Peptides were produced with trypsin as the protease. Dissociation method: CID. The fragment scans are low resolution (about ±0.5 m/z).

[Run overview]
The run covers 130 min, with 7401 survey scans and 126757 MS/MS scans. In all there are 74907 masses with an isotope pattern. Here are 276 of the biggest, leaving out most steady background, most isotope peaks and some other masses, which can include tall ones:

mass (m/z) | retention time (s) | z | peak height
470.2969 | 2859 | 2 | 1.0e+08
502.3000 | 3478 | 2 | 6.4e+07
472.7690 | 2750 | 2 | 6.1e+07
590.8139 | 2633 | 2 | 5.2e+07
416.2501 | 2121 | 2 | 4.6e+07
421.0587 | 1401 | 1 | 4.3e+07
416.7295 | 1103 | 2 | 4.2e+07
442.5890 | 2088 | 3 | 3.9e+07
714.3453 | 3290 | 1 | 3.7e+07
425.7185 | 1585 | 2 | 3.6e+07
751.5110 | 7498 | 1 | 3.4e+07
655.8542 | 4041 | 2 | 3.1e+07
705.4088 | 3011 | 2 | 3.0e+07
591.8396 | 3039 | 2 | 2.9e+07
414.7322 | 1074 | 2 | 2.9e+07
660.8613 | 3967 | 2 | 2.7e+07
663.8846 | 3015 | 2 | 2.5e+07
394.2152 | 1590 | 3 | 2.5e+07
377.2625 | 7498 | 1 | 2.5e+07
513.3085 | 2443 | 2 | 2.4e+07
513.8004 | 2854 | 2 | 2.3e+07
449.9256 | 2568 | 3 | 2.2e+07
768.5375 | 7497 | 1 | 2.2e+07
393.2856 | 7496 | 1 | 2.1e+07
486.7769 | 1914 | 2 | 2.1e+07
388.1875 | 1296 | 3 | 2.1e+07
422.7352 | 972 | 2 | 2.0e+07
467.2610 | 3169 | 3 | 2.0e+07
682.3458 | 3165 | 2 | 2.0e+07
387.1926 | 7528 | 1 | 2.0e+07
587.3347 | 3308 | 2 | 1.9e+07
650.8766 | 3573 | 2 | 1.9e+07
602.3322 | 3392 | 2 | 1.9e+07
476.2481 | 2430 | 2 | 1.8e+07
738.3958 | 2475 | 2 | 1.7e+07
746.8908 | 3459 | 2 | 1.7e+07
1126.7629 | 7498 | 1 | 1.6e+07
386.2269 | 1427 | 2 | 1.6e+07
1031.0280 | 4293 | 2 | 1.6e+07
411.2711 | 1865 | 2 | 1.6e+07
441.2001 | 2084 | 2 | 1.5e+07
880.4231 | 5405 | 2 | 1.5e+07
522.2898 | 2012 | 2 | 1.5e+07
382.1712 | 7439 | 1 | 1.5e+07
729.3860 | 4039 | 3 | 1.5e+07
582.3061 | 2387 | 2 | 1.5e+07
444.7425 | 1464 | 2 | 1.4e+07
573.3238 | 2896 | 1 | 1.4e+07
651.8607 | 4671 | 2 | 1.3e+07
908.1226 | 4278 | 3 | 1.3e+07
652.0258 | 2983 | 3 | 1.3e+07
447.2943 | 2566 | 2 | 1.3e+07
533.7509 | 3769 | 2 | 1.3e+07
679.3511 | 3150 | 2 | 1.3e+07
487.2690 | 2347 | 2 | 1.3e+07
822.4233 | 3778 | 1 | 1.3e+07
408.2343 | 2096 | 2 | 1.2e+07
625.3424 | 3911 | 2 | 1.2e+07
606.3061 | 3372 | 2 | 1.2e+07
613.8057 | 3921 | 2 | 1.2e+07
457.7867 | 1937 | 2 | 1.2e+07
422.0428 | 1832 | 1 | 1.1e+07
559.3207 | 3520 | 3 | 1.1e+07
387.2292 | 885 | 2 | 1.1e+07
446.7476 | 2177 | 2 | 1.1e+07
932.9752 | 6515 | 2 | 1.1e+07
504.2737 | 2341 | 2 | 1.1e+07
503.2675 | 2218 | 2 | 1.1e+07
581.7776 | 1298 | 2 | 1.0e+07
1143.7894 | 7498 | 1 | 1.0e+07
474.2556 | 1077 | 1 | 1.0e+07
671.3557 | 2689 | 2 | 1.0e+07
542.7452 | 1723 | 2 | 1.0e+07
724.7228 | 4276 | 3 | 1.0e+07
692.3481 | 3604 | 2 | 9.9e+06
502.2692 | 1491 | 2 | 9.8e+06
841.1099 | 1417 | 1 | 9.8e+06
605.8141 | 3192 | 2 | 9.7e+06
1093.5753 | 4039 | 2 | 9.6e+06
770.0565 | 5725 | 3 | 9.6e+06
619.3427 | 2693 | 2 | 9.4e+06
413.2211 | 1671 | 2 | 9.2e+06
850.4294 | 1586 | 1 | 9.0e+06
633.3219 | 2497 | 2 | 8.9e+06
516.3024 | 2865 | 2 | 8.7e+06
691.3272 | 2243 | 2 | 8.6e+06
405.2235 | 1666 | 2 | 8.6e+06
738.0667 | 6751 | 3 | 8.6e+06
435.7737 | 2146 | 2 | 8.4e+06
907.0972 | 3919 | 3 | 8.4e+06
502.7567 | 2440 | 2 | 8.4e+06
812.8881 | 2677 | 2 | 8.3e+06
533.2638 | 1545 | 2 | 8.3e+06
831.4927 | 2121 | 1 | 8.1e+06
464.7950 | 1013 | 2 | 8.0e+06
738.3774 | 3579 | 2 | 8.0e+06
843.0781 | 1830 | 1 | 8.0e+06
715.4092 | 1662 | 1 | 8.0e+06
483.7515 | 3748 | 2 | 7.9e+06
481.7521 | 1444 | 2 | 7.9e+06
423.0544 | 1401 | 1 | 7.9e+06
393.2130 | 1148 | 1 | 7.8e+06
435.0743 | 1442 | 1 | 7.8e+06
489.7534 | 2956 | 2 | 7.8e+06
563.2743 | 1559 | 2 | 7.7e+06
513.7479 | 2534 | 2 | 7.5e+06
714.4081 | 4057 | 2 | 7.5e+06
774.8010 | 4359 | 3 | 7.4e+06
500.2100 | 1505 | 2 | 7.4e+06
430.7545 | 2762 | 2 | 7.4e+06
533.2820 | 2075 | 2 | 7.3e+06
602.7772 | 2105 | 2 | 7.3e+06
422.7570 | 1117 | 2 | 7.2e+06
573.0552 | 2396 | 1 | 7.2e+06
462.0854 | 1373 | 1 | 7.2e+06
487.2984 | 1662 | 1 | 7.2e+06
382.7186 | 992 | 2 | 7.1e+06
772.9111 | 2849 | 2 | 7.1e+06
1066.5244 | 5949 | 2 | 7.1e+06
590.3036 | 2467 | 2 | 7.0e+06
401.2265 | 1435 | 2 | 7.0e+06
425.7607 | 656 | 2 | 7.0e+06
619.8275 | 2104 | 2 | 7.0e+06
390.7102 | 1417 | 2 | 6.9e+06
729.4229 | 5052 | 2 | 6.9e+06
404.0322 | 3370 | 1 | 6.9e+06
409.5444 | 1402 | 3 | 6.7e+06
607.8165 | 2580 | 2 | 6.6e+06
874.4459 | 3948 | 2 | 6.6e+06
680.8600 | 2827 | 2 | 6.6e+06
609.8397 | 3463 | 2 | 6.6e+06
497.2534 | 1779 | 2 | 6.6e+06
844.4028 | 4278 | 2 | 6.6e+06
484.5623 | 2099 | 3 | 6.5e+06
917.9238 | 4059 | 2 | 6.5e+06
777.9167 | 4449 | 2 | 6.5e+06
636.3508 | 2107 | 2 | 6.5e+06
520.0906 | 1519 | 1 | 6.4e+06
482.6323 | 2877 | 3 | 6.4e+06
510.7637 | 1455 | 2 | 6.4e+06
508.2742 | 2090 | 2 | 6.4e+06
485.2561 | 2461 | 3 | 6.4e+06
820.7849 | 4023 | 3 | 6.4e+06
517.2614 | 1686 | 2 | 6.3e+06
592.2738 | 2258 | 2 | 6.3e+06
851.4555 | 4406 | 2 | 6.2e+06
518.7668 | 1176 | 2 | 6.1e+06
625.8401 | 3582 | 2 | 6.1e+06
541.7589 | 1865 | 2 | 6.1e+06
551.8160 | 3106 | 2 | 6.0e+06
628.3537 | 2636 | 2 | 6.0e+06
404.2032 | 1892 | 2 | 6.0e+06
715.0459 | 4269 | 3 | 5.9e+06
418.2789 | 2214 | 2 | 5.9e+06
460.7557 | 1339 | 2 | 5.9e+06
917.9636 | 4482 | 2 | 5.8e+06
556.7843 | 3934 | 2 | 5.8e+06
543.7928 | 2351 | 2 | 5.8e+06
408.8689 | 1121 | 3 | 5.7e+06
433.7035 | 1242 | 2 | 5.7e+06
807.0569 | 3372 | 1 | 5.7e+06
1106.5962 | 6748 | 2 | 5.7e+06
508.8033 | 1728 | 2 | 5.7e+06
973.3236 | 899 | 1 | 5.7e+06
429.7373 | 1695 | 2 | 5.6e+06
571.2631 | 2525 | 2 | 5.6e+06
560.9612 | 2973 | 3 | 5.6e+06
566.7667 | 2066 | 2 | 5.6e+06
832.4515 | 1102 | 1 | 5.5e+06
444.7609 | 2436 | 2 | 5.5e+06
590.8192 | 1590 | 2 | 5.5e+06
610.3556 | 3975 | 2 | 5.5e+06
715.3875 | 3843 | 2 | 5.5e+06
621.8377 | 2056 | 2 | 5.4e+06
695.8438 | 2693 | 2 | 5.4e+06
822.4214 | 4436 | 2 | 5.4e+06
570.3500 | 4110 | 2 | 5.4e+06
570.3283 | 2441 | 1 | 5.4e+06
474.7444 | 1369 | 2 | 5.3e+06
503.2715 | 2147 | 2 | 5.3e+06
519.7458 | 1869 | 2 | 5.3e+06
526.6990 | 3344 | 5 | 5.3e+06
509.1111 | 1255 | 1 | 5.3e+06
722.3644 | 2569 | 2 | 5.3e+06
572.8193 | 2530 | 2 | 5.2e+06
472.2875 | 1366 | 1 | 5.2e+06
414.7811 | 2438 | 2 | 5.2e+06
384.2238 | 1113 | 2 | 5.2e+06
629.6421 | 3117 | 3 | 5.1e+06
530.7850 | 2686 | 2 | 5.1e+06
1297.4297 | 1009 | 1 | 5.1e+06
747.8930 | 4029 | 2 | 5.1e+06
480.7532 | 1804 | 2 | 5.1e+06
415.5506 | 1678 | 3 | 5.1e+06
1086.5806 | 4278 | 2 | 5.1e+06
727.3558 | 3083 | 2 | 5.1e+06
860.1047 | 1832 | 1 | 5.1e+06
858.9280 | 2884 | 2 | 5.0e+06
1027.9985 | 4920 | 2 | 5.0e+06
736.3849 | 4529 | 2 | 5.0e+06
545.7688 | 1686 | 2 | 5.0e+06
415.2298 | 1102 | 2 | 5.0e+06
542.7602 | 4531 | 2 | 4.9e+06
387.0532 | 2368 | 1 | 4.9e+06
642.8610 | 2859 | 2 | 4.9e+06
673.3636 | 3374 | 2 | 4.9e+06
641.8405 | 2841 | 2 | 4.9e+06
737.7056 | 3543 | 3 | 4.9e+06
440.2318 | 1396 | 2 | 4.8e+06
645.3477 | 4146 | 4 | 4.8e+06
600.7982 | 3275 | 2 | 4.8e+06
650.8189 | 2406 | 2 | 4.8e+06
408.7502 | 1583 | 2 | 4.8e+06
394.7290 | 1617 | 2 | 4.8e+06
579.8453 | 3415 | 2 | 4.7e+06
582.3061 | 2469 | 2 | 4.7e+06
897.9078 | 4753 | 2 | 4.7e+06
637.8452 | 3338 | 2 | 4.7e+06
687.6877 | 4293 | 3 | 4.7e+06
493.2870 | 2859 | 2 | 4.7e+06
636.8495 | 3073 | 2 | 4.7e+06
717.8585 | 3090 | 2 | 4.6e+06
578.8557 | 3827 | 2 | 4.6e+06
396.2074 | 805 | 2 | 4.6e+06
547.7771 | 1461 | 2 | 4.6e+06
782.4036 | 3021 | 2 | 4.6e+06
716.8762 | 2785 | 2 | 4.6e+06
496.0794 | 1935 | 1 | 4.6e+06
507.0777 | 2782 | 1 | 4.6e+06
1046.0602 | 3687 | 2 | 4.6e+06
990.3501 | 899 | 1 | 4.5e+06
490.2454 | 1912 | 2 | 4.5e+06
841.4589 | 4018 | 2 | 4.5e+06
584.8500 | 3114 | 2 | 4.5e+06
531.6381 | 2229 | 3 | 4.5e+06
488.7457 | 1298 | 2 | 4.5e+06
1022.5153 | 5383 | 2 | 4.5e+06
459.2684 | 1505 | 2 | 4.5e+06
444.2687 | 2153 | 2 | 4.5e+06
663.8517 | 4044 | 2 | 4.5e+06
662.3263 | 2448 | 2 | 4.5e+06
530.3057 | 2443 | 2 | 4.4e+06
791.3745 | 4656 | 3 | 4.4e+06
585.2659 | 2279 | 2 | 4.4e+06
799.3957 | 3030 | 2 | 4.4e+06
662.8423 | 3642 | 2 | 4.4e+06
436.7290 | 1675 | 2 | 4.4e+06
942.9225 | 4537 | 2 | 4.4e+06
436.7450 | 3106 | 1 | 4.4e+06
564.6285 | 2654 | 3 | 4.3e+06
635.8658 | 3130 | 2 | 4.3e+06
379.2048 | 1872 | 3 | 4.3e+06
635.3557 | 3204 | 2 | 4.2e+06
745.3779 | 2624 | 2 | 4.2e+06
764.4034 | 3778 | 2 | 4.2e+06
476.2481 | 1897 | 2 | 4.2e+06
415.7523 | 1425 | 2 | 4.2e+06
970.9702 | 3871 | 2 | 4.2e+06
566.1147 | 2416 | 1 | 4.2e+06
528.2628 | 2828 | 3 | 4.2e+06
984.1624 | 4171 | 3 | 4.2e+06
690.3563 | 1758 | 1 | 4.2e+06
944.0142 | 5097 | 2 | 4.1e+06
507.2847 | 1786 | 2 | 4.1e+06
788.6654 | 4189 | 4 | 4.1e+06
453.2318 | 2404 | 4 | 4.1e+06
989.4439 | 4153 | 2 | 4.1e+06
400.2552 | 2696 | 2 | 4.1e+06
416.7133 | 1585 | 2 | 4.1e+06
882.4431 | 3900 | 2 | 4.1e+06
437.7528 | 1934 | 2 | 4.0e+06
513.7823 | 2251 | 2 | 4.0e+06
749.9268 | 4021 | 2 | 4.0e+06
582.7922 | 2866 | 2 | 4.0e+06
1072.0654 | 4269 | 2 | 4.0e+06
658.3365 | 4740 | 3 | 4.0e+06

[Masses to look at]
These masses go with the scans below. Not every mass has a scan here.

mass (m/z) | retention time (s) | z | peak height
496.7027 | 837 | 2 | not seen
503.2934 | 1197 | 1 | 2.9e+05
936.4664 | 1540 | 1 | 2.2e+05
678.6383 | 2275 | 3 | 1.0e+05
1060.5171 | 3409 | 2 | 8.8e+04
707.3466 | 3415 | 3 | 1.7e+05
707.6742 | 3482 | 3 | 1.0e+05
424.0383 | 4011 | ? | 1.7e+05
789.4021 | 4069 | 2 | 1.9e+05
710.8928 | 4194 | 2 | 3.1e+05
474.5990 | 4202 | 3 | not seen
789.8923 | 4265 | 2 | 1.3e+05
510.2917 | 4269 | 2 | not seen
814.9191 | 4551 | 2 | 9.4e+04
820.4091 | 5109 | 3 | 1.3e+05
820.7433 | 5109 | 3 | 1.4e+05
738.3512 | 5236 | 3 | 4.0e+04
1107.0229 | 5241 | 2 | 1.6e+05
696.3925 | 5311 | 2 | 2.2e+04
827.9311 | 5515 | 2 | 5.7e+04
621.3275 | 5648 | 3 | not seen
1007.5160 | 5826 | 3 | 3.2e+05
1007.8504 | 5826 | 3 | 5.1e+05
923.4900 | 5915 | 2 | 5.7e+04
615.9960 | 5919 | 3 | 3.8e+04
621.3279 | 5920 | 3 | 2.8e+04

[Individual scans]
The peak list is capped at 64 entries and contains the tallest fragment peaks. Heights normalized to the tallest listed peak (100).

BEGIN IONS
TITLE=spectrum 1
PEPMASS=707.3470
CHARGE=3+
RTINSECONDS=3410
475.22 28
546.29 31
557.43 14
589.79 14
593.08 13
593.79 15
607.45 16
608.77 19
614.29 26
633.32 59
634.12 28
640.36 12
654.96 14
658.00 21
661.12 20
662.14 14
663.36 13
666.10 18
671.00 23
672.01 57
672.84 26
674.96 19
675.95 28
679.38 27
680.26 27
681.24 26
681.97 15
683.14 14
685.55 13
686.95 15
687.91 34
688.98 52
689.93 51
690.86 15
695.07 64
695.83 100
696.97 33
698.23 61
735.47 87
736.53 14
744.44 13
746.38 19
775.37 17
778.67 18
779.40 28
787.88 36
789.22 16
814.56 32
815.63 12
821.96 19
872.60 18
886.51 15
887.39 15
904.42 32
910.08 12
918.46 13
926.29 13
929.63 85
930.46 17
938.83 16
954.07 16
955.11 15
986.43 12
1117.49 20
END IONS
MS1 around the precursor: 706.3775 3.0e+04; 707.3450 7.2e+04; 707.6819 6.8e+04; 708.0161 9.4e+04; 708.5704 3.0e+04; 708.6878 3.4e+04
Candidate: MINTSEEIAQVGTISANGER 0.99
Ions assigned: y4 475.22, y5 546.29, b11²⁺ 608.77, y6 633.32, y6 M+1 634.12, b13²⁺ 687.91, b14-H2O²⁺ 735.47, b14²⁺ 744.44, y7 746.38, b15²⁺ or y15²⁺ 787.88, b16-H2O²⁺ 814.56, y9 904.42, b8 918.46, b10 1117.49

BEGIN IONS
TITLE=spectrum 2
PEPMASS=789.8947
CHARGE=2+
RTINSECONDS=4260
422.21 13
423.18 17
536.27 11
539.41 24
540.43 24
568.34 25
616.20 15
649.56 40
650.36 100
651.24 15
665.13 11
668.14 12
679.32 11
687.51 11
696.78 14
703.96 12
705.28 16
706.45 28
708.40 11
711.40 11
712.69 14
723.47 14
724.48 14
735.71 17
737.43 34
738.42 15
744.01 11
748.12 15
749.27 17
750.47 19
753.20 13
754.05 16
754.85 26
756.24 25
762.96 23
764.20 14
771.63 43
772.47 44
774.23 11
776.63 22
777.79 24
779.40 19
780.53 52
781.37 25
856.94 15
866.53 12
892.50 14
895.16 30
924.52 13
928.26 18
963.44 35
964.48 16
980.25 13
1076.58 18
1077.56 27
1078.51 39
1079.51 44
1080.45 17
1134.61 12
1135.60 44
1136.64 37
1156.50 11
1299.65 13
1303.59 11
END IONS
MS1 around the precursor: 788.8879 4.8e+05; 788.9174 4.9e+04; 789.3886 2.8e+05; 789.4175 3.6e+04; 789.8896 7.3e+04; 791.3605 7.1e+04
Candidate: AN[+0.9840]GQMLAINEIFEK 0.95
Ions assigned: y3 423.18, y4 536.27, b6 616.20, y6 779.40, parent-H2O²⁺ 780.53, y7 892.50, y8 963.44, y8 M+1 964.48, y9 1076.58, b11 1156.50, b12 1303.59

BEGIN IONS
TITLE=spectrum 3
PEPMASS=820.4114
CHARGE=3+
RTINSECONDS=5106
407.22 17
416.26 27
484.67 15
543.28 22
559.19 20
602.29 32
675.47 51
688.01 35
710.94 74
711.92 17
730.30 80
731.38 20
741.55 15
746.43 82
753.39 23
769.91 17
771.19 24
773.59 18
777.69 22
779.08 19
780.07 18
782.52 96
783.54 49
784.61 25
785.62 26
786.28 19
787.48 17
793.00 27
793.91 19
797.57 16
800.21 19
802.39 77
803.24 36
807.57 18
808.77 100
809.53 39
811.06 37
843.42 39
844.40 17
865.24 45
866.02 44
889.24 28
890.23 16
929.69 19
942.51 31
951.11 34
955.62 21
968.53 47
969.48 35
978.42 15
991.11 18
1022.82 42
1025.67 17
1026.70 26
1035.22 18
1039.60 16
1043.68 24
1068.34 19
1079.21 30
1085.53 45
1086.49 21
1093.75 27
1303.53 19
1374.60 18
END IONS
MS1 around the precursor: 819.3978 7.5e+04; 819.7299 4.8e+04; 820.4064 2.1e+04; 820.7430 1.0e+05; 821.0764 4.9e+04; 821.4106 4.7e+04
Candidate: C[+57.0215]LVGEGWSPVFAANQIQDALQR 0.99
Ions assigned: y3 416.26, y9²⁺ or b10²⁺ 543.28, b5 559.19, y5 602.29, y12²⁺ or b13²⁺ 688.01, y6 730.30, y6 M+1 731.38, y14²⁺ 786.28, b7 802.39, b7 M+1 803.24, b15²⁺ 808.77, y7 843.42, y7 M+1 844.40, b16²⁺ 865.24, b8 889.24, b8 M+1 890.23, b17²⁺ 929.69, y17²⁺ 951.11, b19²⁺ 1022.82, b20²⁺ 1079.21, y9 1085.53, y9 M+1 1086.49, y20²⁺ 1093.75, b12 1303.53, b13 or y12 1374.60

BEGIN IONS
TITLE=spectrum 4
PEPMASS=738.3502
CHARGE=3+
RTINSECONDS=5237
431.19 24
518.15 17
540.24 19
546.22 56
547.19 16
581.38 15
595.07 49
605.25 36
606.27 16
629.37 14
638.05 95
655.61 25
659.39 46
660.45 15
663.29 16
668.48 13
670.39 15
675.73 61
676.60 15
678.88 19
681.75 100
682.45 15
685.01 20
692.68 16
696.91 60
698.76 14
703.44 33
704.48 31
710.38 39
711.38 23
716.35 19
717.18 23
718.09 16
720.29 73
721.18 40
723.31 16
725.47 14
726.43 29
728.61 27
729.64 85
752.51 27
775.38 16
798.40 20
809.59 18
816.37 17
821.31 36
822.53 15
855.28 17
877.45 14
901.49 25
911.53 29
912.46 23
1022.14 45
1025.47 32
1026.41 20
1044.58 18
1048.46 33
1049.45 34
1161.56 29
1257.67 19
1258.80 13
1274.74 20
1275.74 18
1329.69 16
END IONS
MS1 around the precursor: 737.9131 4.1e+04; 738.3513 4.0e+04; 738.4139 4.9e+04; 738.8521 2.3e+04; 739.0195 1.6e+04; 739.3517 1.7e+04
Candidate: AVPDVLDPAFYGFSESDLDR 0.90
Ions assigned: y4 518.15, y10²⁺ or b11²⁺ 595.07, y5 605.25, y5 M+1 606.27, y11²⁺ 668.48, b13²⁺ 696.91, b7 710.38, b7 M+1 711.38, y13²⁺ 752.51, y7 821.31, y18²⁺ 1022.14, y9 or b10 1025.47

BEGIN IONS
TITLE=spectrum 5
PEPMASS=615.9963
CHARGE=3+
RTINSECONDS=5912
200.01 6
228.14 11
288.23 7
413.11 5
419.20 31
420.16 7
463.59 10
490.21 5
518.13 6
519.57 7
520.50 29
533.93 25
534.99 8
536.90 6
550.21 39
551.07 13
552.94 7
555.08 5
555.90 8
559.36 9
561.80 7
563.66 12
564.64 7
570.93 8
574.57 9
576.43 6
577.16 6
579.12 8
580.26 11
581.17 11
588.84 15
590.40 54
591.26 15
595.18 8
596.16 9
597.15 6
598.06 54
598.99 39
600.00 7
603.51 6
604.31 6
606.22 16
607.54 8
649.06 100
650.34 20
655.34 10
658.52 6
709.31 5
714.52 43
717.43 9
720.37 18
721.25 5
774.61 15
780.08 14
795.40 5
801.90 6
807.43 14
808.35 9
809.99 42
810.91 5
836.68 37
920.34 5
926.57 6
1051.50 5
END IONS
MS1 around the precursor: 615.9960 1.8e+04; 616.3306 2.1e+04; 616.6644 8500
Candidate: NLANPTALMLSAVMMLR 0.99
Ions assigned: b2 228.14, y2 288.23, b4 413.11, y3 419.20, y3 M+1 420.16, b9²⁺ 463.59, b10²⁺ 520.50, y4 550.21, y4 M+1 551.07, b11²⁺ 563.66, b12-H2O²⁺ 590.40, b13²⁺ 649.06, b14²⁺ 714.52, y13²⁺ 717.43, y6 720.37, y6 M+1 721.25, y14²⁺ 774.61, b15²⁺ 780.08, b8 795.40, y7 807.43, y15²⁺ 809.99, b16²⁺ 836.68, y8 920.34, b9 926.57, y9 1051.50

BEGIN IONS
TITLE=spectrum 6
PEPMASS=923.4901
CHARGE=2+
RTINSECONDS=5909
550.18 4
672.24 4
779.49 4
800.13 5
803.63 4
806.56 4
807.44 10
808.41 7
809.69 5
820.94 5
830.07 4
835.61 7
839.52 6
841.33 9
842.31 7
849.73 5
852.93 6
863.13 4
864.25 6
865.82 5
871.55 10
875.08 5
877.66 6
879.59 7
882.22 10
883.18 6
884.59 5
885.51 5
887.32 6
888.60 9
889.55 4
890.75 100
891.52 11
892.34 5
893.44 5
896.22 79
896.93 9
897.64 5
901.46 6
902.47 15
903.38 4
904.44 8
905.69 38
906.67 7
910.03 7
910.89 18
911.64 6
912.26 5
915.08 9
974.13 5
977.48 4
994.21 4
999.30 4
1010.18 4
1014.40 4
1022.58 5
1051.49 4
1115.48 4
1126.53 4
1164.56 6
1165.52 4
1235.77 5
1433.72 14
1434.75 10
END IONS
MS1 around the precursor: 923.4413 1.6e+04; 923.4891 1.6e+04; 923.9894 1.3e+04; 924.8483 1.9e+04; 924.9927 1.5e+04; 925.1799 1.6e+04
The same neutral mass as scan 5, in a different charge state and at about the same time. The peaks in common include that scan's y4, y7 and y9.
Candidate: NLANPTALMLSAVMMLR 0.90
Ions assigned: y4 550.18, y7 807.44, y7 M+1 808.41, y8-H2O 902.47, b10-NH3 1022.58, y9 1051.49, b11 1126.53, y10 1164.56, y10 M+1 1165.52, y11 1235.77, y13 1433.72, y13 M+1 1434.75

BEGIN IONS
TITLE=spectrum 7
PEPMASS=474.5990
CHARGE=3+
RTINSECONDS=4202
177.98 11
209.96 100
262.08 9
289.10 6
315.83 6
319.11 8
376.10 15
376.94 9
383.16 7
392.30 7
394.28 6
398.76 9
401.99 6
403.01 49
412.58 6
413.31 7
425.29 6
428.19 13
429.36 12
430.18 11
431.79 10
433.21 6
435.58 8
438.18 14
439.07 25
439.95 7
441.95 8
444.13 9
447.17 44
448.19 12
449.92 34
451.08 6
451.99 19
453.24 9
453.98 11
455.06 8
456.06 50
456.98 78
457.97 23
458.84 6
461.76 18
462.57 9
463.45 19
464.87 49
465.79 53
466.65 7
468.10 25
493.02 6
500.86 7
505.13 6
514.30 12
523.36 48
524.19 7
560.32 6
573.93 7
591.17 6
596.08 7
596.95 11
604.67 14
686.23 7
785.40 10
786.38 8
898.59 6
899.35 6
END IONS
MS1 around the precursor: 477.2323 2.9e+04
Candidate: VLISGSLDLFSNR as its M+1 isotope 0.75; else another sequence or form 0.25
Ions assigned: y4²⁺ 262.08, y2 289.10, y3 376.10, b4 413.31, b9²⁺ 449.92, b10-H2O²⁺ 514.30, y4 or b10²⁺ 523.36, y11²⁺ 604.67, b8 785.40, b9 898.59

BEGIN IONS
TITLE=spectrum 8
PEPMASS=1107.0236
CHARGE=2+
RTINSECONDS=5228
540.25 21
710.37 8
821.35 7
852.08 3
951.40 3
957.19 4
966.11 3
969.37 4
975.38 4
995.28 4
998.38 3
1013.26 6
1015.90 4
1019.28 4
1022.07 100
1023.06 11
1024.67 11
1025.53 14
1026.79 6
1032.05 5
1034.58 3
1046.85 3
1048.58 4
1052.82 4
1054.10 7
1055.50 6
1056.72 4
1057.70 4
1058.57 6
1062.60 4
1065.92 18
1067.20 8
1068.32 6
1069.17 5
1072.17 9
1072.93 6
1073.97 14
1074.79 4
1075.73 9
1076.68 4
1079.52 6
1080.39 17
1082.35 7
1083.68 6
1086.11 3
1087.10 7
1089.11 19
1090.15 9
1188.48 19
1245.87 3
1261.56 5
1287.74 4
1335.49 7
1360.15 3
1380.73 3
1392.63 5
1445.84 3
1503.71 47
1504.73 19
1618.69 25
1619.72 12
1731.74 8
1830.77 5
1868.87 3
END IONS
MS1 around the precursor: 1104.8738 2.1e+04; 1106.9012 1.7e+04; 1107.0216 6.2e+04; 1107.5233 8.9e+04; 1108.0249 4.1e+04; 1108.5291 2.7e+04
The same neutral mass as scan 4, in a different charge state and at about the same time. Recurring here: that scan's b7, y7 and y18²⁺.
Candidate: AVPDVLDPAFYGFSESDLDR 0.99
Ions assigned: b7 710.37, y7 821.35, y8-NH3 951.40, y18²⁺ 1022.07, b10 or y9 1025.53, y10 1188.48, y11 1335.49, b13 1392.63, y13 1503.71, y13 M+1 1504.73, y14 1618.69, y14 M+1 1619.72, y15 1731.74, y16 1830.77

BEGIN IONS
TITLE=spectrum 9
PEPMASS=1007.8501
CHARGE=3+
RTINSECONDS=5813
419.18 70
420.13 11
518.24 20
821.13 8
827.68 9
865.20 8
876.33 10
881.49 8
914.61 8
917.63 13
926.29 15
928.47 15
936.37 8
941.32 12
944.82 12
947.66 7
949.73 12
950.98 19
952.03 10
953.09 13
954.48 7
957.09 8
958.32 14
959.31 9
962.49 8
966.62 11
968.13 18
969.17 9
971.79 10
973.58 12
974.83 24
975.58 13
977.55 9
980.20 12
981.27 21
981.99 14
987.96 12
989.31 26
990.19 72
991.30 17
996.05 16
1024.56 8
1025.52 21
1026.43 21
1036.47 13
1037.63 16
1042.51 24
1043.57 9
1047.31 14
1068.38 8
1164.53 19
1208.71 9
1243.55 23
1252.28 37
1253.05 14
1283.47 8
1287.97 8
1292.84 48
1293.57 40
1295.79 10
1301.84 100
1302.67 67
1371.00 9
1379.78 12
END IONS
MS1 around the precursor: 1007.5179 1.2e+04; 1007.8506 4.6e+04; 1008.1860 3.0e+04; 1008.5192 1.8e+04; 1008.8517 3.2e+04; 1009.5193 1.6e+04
Candidate: SLLVWDLTNPVQSLGDGTVGTDYAVPFR as its M+1 isotope 0.90
Ions assigned: y3 419.18, y3 M+1 420.13, y4 518.24, b8 928.47, y18²⁺ 941.32, y19²⁺ 990.19, b9-H2O 1024.56, y9 or b9-NH3 1025.52, b9 1042.51, b9 M+1 1043.57, y20²⁺ 1047.31, b21-H2O²⁺ 1068.38, b24²⁺ 1252.28, b25-H2O²⁺ 1292.84, b25²⁺ 1301.84

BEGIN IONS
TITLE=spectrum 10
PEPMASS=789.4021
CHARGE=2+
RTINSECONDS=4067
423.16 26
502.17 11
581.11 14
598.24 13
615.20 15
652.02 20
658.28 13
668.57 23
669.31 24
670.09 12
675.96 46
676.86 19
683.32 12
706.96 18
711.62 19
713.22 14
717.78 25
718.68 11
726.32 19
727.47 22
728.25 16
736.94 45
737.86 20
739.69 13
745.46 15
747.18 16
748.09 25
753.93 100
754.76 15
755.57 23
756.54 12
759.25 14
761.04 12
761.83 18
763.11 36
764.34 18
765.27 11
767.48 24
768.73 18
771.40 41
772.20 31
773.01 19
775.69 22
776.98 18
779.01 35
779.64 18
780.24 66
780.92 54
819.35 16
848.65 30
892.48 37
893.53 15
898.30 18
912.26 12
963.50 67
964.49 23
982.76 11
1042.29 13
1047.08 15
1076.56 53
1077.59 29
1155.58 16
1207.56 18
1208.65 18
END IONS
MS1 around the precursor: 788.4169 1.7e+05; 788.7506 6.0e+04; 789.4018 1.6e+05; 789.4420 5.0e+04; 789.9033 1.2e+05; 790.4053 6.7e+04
Relative to scan 2, the neutral mass is about 0.99 Da lighter. Shared peaks include that scan's y3, y7, y8 and y9.
Candidate: ANGQMLAINEIFEK 0.99
Ions assigned: y3 423.16, b5 502.17, b6-NH3 598.24, b6 615.20, b7-NH3 669.31, y13²⁺ 753.93, parent-H2O²⁺ 780.24, y7 892.48, y7 M+1 893.53, y8 963.50, y8 M+1 964.49, y9 1076.56, y9 M+1 1077.59, b11 1155.58, y10 1207.56

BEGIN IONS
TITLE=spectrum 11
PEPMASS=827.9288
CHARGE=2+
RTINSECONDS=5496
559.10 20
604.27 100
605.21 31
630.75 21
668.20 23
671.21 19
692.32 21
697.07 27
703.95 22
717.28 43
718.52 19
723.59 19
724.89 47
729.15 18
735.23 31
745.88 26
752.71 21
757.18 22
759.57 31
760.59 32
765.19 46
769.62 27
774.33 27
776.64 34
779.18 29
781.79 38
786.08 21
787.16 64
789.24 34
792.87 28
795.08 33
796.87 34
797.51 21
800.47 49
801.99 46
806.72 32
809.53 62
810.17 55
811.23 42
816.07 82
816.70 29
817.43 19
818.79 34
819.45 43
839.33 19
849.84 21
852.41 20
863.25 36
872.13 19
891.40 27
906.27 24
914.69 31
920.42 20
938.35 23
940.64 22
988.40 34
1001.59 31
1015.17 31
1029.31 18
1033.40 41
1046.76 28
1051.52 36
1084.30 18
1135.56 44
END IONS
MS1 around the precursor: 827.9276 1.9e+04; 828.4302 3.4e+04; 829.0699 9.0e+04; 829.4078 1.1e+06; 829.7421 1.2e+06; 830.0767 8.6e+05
Candidate: DFGSIFGTLLPGTMAK 0.90
Ions assigned: y6 604.27, y6 M+1 605.21, y14²⁺ 697.07, y7 717.28, parent-H2O²⁺ 818.79, b9-H2O 920.42, b9 938.35, y10 988.40, b10 1051.52, y11 1135.56

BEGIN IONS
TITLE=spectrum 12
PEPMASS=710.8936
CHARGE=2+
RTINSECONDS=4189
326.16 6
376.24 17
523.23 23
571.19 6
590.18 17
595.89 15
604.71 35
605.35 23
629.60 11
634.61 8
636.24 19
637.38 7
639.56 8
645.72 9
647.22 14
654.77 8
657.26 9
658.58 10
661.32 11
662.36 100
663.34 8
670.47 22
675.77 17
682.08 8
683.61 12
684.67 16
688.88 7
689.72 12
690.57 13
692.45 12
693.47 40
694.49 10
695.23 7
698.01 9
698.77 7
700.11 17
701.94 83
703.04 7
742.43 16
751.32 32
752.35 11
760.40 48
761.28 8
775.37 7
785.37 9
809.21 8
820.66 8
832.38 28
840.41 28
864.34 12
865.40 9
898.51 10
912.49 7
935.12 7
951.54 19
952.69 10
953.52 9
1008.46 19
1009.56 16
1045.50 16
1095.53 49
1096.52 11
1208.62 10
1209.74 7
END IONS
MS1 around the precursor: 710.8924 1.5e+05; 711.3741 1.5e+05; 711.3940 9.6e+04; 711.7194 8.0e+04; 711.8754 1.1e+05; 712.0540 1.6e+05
Candidate: VLISGSLDLFSNR 0.99
Ions assigned: b3 326.16, y3 376.24, y4 523.23, y11²⁺ 604.71, y5 636.24, y5 M+1 637.38, y12²⁺ 661.32, b7 670.47, parent-H2O²⁺ 701.94, y6 751.32, y6 M+1 752.35, b8 785.37, y7 864.34, b9 898.51, y8 951.54, y8 M+1 952.69, y9 1008.46, y9 M+1 1009.56, b10 1045.50, y10 1095.53, y10 M+1 1096.52, y11 1208.62, y11 M+1 1209.74

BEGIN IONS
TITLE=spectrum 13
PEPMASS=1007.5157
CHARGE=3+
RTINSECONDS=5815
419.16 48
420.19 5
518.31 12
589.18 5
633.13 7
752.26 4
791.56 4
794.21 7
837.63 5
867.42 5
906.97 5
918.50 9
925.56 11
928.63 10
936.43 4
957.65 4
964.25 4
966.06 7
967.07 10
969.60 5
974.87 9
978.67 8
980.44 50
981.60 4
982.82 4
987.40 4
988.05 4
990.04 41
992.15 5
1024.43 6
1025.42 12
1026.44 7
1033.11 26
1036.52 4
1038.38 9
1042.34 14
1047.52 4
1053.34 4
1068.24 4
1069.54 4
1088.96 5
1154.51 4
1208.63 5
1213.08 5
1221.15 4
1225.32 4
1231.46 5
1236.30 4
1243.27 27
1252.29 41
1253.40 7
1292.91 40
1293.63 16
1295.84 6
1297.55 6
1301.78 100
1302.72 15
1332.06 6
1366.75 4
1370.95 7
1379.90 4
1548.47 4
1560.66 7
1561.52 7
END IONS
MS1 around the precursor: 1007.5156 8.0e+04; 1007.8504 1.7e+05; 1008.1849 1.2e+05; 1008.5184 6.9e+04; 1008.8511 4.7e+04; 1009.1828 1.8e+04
Candidate: SLLVWDLTNPVQSLGDGTVGTDYAVPFR 0.90
Ions assigned: y3 419.16, y3 M+1 420.19, y4 518.31, y5 589.18, y6 752.26, y7 867.42, b8 928.63, y19²⁺ 990.04, b9-H2O 1024.43, y9 1025.42, y9 M+1 1026.44, y20-H2O²⁺ or y20-NH3²⁺ 1038.38, b9 1042.34, b24-H2O²⁺ 1243.27, b24²⁺ 1252.29, b25-H2O²⁺ 1292.91, b25²⁺ 1301.78, b12 1366.75

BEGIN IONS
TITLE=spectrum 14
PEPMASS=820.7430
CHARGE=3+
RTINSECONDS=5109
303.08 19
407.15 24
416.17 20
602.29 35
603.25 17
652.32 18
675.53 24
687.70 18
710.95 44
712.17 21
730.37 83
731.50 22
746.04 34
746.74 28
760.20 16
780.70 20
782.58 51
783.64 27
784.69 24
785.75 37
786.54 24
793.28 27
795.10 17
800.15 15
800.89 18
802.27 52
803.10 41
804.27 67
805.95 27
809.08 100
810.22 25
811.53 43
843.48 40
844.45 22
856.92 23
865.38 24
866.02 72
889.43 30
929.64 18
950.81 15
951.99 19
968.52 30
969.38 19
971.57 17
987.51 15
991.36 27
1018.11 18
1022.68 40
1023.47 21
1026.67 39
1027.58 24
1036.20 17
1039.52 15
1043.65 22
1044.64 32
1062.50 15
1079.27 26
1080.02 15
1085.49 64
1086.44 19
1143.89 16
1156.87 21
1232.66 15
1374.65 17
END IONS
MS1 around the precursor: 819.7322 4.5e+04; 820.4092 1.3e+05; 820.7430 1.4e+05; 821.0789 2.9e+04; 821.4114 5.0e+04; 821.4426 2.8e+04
Candidate: C[+57.0215]LVGEGWSPVFAANQIQDALQR as its M+1 isotope 0.99
Ions assigned: y2 303.08, y3 416.17, y5 602.29, y5 M+1 603.25, b12²⁺ 652.32, y12²⁺ or b13²⁺ 687.70, y6 730.37, y6 M+1 731.50, y14²⁺ 785.75, b7 802.27, b15²⁺ 809.08, y7 843.48, y7 M+1 844.45, b16²⁺ 865.38, b8 889.43, b17²⁺ 929.64, y8 971.57, b19²⁺ 1022.68, b20²⁺ 1079.27, b10 or y9 1085.49, b11 1232.66, y12 or b13 1374.65

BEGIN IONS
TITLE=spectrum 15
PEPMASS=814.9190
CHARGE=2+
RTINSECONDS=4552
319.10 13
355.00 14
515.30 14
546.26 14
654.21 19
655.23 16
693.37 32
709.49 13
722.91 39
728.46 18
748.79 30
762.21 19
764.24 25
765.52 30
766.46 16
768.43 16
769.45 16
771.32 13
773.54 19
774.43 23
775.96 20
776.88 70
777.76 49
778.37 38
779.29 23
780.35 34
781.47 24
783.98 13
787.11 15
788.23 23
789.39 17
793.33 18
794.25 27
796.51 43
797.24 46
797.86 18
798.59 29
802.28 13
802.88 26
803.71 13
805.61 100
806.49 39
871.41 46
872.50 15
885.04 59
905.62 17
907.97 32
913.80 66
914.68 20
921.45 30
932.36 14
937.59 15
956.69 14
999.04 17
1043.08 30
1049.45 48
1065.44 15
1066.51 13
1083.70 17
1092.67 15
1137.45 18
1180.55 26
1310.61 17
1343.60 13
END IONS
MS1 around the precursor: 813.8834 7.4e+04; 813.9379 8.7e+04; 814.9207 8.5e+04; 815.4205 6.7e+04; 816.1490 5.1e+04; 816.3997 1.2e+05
Candidate: LATYMQDIFNITAK 0.99
Ions assigned: y3 319.10, y5 546.26, y6 693.37, y12²⁺ 722.91, parent-H2O²⁺ 805.61, y8 921.45, y9 1049.45, b9-H2O 1065.44, b9-H2O M+1 1066.51, y10 1180.55, b11 1310.61, y11 1343.60

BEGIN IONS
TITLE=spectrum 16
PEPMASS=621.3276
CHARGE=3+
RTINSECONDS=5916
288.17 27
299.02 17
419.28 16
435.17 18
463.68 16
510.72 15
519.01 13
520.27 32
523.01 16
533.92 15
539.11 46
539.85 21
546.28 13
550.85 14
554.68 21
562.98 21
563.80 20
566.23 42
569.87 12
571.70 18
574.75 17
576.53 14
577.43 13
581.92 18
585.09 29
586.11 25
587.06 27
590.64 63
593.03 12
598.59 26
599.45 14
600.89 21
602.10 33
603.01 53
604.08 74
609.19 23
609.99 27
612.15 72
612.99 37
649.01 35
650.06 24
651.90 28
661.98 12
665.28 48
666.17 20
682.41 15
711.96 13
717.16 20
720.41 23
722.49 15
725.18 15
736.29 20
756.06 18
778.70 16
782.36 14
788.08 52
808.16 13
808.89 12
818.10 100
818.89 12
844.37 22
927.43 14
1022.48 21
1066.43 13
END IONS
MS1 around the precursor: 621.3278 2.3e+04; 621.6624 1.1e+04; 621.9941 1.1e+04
Compared with scan 5, this peptide measures about 15.99 Da heavier. The peaks in common include that scan's b9²⁺, b10²⁺, b13²⁺, y2 and y3. Moved by the same mass, divided by the ion's charge: scan 5's b14²⁺ to 722.49, b15²⁺ to 788.08, b16²⁺ to 844.37, y4 to 566.23, y6 to 736.29.
Candidate: NLANPTALMLSAVM[+15.9949]MLR 0.70; else NLANPTALMLSAVMM[+15.9949]LR 0.25
Ions assigned, assuming the first: y2 288.17, b3 299.02, y3 419.28, b9²⁺ 463.68, b10²⁺ 520.27, y4 566.23, y10²⁺ or b12-H2O²⁺ 590.64, b13²⁺ 649.01, y5 665.28, y5 M+1 666.17, b7 682.41, b14²⁺ 722.49, y6 736.29, y14²⁺ 782.36, b15²⁺ 788.08, y15²⁺ 818.10, b16²⁺ 844.37

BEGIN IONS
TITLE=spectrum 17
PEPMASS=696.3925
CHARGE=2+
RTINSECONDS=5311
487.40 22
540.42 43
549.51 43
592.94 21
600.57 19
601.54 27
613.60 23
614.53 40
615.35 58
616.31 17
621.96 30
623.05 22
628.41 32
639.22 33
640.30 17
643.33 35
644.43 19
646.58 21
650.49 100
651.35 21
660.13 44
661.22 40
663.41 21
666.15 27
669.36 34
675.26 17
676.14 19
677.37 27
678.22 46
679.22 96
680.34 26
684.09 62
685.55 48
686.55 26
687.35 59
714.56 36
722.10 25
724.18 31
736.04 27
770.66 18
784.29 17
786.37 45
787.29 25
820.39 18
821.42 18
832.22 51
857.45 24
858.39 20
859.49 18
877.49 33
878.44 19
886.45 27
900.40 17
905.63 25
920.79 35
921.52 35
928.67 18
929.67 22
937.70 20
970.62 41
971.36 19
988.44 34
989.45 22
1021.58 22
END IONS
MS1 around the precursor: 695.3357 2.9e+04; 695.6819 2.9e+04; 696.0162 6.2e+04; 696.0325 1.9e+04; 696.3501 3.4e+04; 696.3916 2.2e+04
Candidate: DAAITFLEGIITK 0.65; else FLPRSLGAQFQK 0.05; else another sequence or form 0.30
Ions assigned, assuming the first: parent-H2O²⁺ 687.35, b9-H2O 900.40, y8 920.79, y9 1021.58

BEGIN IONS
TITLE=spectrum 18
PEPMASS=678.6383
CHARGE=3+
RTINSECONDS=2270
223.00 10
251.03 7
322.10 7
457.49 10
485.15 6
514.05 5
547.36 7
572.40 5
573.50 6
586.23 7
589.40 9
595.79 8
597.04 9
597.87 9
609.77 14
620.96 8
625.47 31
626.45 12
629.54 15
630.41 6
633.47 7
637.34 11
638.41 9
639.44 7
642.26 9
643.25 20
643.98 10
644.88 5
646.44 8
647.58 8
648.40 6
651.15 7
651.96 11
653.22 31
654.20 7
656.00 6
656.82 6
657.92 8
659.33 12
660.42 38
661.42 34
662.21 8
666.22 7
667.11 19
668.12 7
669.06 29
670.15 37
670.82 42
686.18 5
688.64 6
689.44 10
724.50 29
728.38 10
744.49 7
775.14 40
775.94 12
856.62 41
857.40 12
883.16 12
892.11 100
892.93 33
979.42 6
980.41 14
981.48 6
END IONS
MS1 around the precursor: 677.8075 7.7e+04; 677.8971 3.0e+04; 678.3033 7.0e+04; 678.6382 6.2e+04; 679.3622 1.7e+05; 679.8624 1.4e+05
Candidate: SYAYTAASSSADGHSPAFSR as its M+1 isotope 0.90
Ions assigned: a2 223.00, b2 251.03, b3 322.10, b4 485.15, b5 586.23, y12²⁺ 609.77, y6-H2O 646.44, y13²⁺ 653.22, y15²⁺ 724.50, b7 728.38, y16²⁺ 775.14, y17²⁺ 856.62, y18²⁺ 892.11

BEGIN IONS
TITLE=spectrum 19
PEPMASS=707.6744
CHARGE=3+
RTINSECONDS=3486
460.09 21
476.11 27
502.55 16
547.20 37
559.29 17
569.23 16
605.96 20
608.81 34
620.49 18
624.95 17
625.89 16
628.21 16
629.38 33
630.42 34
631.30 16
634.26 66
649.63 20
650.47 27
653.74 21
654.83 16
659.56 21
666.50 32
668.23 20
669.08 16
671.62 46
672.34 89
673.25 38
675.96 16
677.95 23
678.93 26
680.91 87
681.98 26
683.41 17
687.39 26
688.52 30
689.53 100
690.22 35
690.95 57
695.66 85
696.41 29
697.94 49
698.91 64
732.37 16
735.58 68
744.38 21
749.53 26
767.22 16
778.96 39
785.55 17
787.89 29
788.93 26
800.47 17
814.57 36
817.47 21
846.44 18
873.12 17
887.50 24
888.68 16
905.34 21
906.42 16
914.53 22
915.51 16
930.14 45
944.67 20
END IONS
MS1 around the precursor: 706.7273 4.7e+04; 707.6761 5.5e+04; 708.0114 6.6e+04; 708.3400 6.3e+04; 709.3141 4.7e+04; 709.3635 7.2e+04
Candidate: MINTSEEIAQVGTISAN[+0.9840]GER 0.70; else another sequence or form 0.30
Ions assigned: b4 460.09, y4 476.11, y5 or b5 547.20, b10²⁺ 559.29, b11²⁺ 608.81, y6 634.26, b14²⁺ 744.38, y15²⁺ or b15²⁺ 787.89, b16-H2O²⁺ 814.57, y9 905.34, y9 M+1 906.42

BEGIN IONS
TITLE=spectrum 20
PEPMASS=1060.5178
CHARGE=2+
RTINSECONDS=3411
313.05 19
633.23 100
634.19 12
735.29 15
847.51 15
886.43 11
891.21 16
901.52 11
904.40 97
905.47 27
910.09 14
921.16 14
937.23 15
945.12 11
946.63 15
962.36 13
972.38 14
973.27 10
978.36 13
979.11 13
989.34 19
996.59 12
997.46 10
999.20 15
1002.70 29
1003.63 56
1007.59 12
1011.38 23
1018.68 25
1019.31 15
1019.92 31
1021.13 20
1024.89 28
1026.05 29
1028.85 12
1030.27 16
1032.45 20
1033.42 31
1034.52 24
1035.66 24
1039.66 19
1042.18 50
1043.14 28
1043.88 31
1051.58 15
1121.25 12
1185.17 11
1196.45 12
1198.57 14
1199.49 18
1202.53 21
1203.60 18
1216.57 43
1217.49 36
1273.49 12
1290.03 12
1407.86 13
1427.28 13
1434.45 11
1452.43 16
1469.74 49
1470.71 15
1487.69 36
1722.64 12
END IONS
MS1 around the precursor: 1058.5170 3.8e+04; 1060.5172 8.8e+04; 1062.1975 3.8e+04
Candidate: MINTSEEIAQVGTISANGER 0.90
Ions assigned: y6 633.23, y6 M+1 634.19, y8 847.51, y9-H2O 886.43, y9 904.40, y9 M+1 905.47, b9-NH3 972.38, b9-NH3 M+1 973.27, b9 989.34, y10 1003.63, parent-H2O²⁺ 1051.58, b11-H2O 1198.57, b11-NH3 1199.49, y12 1202.53, y12 M+1 1203.60, b11 1216.57, b11 M+1 1217.49, b12 1273.49, b14-H2O 1469.74, b14 1487.69

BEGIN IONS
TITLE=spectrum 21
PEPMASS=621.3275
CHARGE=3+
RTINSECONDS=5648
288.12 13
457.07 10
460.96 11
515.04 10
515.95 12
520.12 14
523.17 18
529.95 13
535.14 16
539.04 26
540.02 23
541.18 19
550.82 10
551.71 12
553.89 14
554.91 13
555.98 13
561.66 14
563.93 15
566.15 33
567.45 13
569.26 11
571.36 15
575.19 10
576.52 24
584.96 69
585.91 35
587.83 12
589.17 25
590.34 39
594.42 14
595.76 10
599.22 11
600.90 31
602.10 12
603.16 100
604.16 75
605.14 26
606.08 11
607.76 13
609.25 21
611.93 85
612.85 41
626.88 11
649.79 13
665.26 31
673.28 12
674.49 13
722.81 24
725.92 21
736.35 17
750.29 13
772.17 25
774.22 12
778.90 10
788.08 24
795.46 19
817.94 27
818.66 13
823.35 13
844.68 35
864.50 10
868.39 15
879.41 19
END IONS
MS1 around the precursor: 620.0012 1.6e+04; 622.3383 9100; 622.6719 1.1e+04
Compared with scan 5, the neutral mass is about 15.99 Da heavier. The peaks in common include that scan's b8, b11²⁺ and y2. Moved by the same mass, divided by the ion's charge: scan 5's b15²⁺ to 788.08, b16²⁺ to 844.68, y4 to 566.15, y6 to 736.35, y7 to 823.35.
Candidate: NLANPTALMLSAVM[+15.9949]MLR 0.55; else NLANPTALMLSAVMM[+15.9949]LR 0.35
Ions assigned, assuming the first: y2 288.12, b11²⁺ 563.93, y4 566.15, b12-H2O²⁺ or y10²⁺ 590.34, b12²⁺ 599.22, y5 665.26, y6 736.35, b15²⁺ 788.08, b8 795.46, y15²⁺ 817.94, y7 823.35, b16²⁺ 844.68

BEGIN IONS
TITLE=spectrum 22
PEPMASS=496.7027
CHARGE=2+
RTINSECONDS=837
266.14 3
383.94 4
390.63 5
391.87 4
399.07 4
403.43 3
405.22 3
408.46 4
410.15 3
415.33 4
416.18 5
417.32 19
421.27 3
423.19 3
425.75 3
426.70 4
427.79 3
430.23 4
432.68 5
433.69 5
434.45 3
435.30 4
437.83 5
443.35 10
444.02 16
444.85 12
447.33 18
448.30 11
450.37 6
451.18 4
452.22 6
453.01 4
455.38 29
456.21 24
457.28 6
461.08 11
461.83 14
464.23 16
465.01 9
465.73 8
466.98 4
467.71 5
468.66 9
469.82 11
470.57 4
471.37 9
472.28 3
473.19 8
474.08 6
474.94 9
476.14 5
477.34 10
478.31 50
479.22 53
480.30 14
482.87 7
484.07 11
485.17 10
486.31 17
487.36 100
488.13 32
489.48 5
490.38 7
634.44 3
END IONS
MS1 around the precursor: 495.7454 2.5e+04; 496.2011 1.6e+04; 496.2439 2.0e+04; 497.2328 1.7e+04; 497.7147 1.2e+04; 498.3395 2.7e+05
Candidate: unassigned

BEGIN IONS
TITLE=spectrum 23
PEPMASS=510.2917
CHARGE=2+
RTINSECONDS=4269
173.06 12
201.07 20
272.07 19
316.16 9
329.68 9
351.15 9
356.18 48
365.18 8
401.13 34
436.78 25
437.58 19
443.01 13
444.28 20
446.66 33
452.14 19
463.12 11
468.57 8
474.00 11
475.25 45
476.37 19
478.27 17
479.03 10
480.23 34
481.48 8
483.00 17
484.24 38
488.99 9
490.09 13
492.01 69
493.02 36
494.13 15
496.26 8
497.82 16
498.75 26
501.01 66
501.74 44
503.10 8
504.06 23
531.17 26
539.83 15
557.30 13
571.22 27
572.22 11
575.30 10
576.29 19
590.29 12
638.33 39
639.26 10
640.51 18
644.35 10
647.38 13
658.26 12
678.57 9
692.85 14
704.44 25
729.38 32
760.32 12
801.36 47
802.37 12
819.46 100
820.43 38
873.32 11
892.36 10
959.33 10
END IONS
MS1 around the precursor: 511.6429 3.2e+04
Candidate: AEDFLALLK 0.99
Ions assigned: a2 173.06, b2 201.07, b3 316.16, y3-NH3 356.18, y4 444.28, b4 463.12, y8²⁺ 475.25, parent-H2O²⁺ 501.01, y5 557.30, b5 576.29, b6 647.38, y6 704.44, b7 760.32, y7 819.46, y7 M+1 820.43

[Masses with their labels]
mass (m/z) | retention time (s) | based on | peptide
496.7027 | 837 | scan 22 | unknown
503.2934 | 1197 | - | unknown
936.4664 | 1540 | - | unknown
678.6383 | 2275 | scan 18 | SYAYTAASSSADGHSPAFSR as its M+1 isotope
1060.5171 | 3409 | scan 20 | MINTSEEIAQVGTISANGER
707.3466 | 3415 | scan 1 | MINTSEEIAQVGTISANGER
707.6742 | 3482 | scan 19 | MINTSEEIAQVGTISAN[+0.9840]GER (uncertain)
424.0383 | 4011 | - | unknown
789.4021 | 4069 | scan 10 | ANGQMLAINEIFEK
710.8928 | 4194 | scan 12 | VLISGSLDLFSNR
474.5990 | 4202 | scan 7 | VLISGSLDLFSNR as its M+1 isotope (uncertain)
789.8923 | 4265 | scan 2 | AN[+0.9840]GQMLAINEIFEK
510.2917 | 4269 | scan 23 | AEDFLALLK
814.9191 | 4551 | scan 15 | LATYMQDIFNITAK
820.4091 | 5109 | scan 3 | C[+57.0215]LVGEGWSPVFAANQIQDALQR
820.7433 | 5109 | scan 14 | C[+57.0215]LVGEGWSPVFAANQIQDALQR as its M+1 isotope
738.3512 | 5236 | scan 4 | AVPDVLDPAFYGFSESDLDR
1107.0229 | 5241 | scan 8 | AVPDVLDPAFYGFSESDLDR
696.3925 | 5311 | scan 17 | DAAITFLEGIITK (uncertain)
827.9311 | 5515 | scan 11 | DFGSIFGTLLPGTMAK
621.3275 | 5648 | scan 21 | NLANPTALMLSAVM[+15.9949]MLR (site uncertain)
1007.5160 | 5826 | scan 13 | SLLVWDLTNPVQSLGDGTVGTDYAVPFR
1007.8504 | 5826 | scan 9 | SLLVWDLTNPVQSLGDGTVGTDYAVPFR as its M+1 isotope
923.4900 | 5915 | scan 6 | NLANPTALMLSAVMMLR
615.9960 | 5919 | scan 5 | NLANPTALMLSAVMMLR
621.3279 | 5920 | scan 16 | NLANPTALMLSAVM[+15.9949]MLR (site uncertain)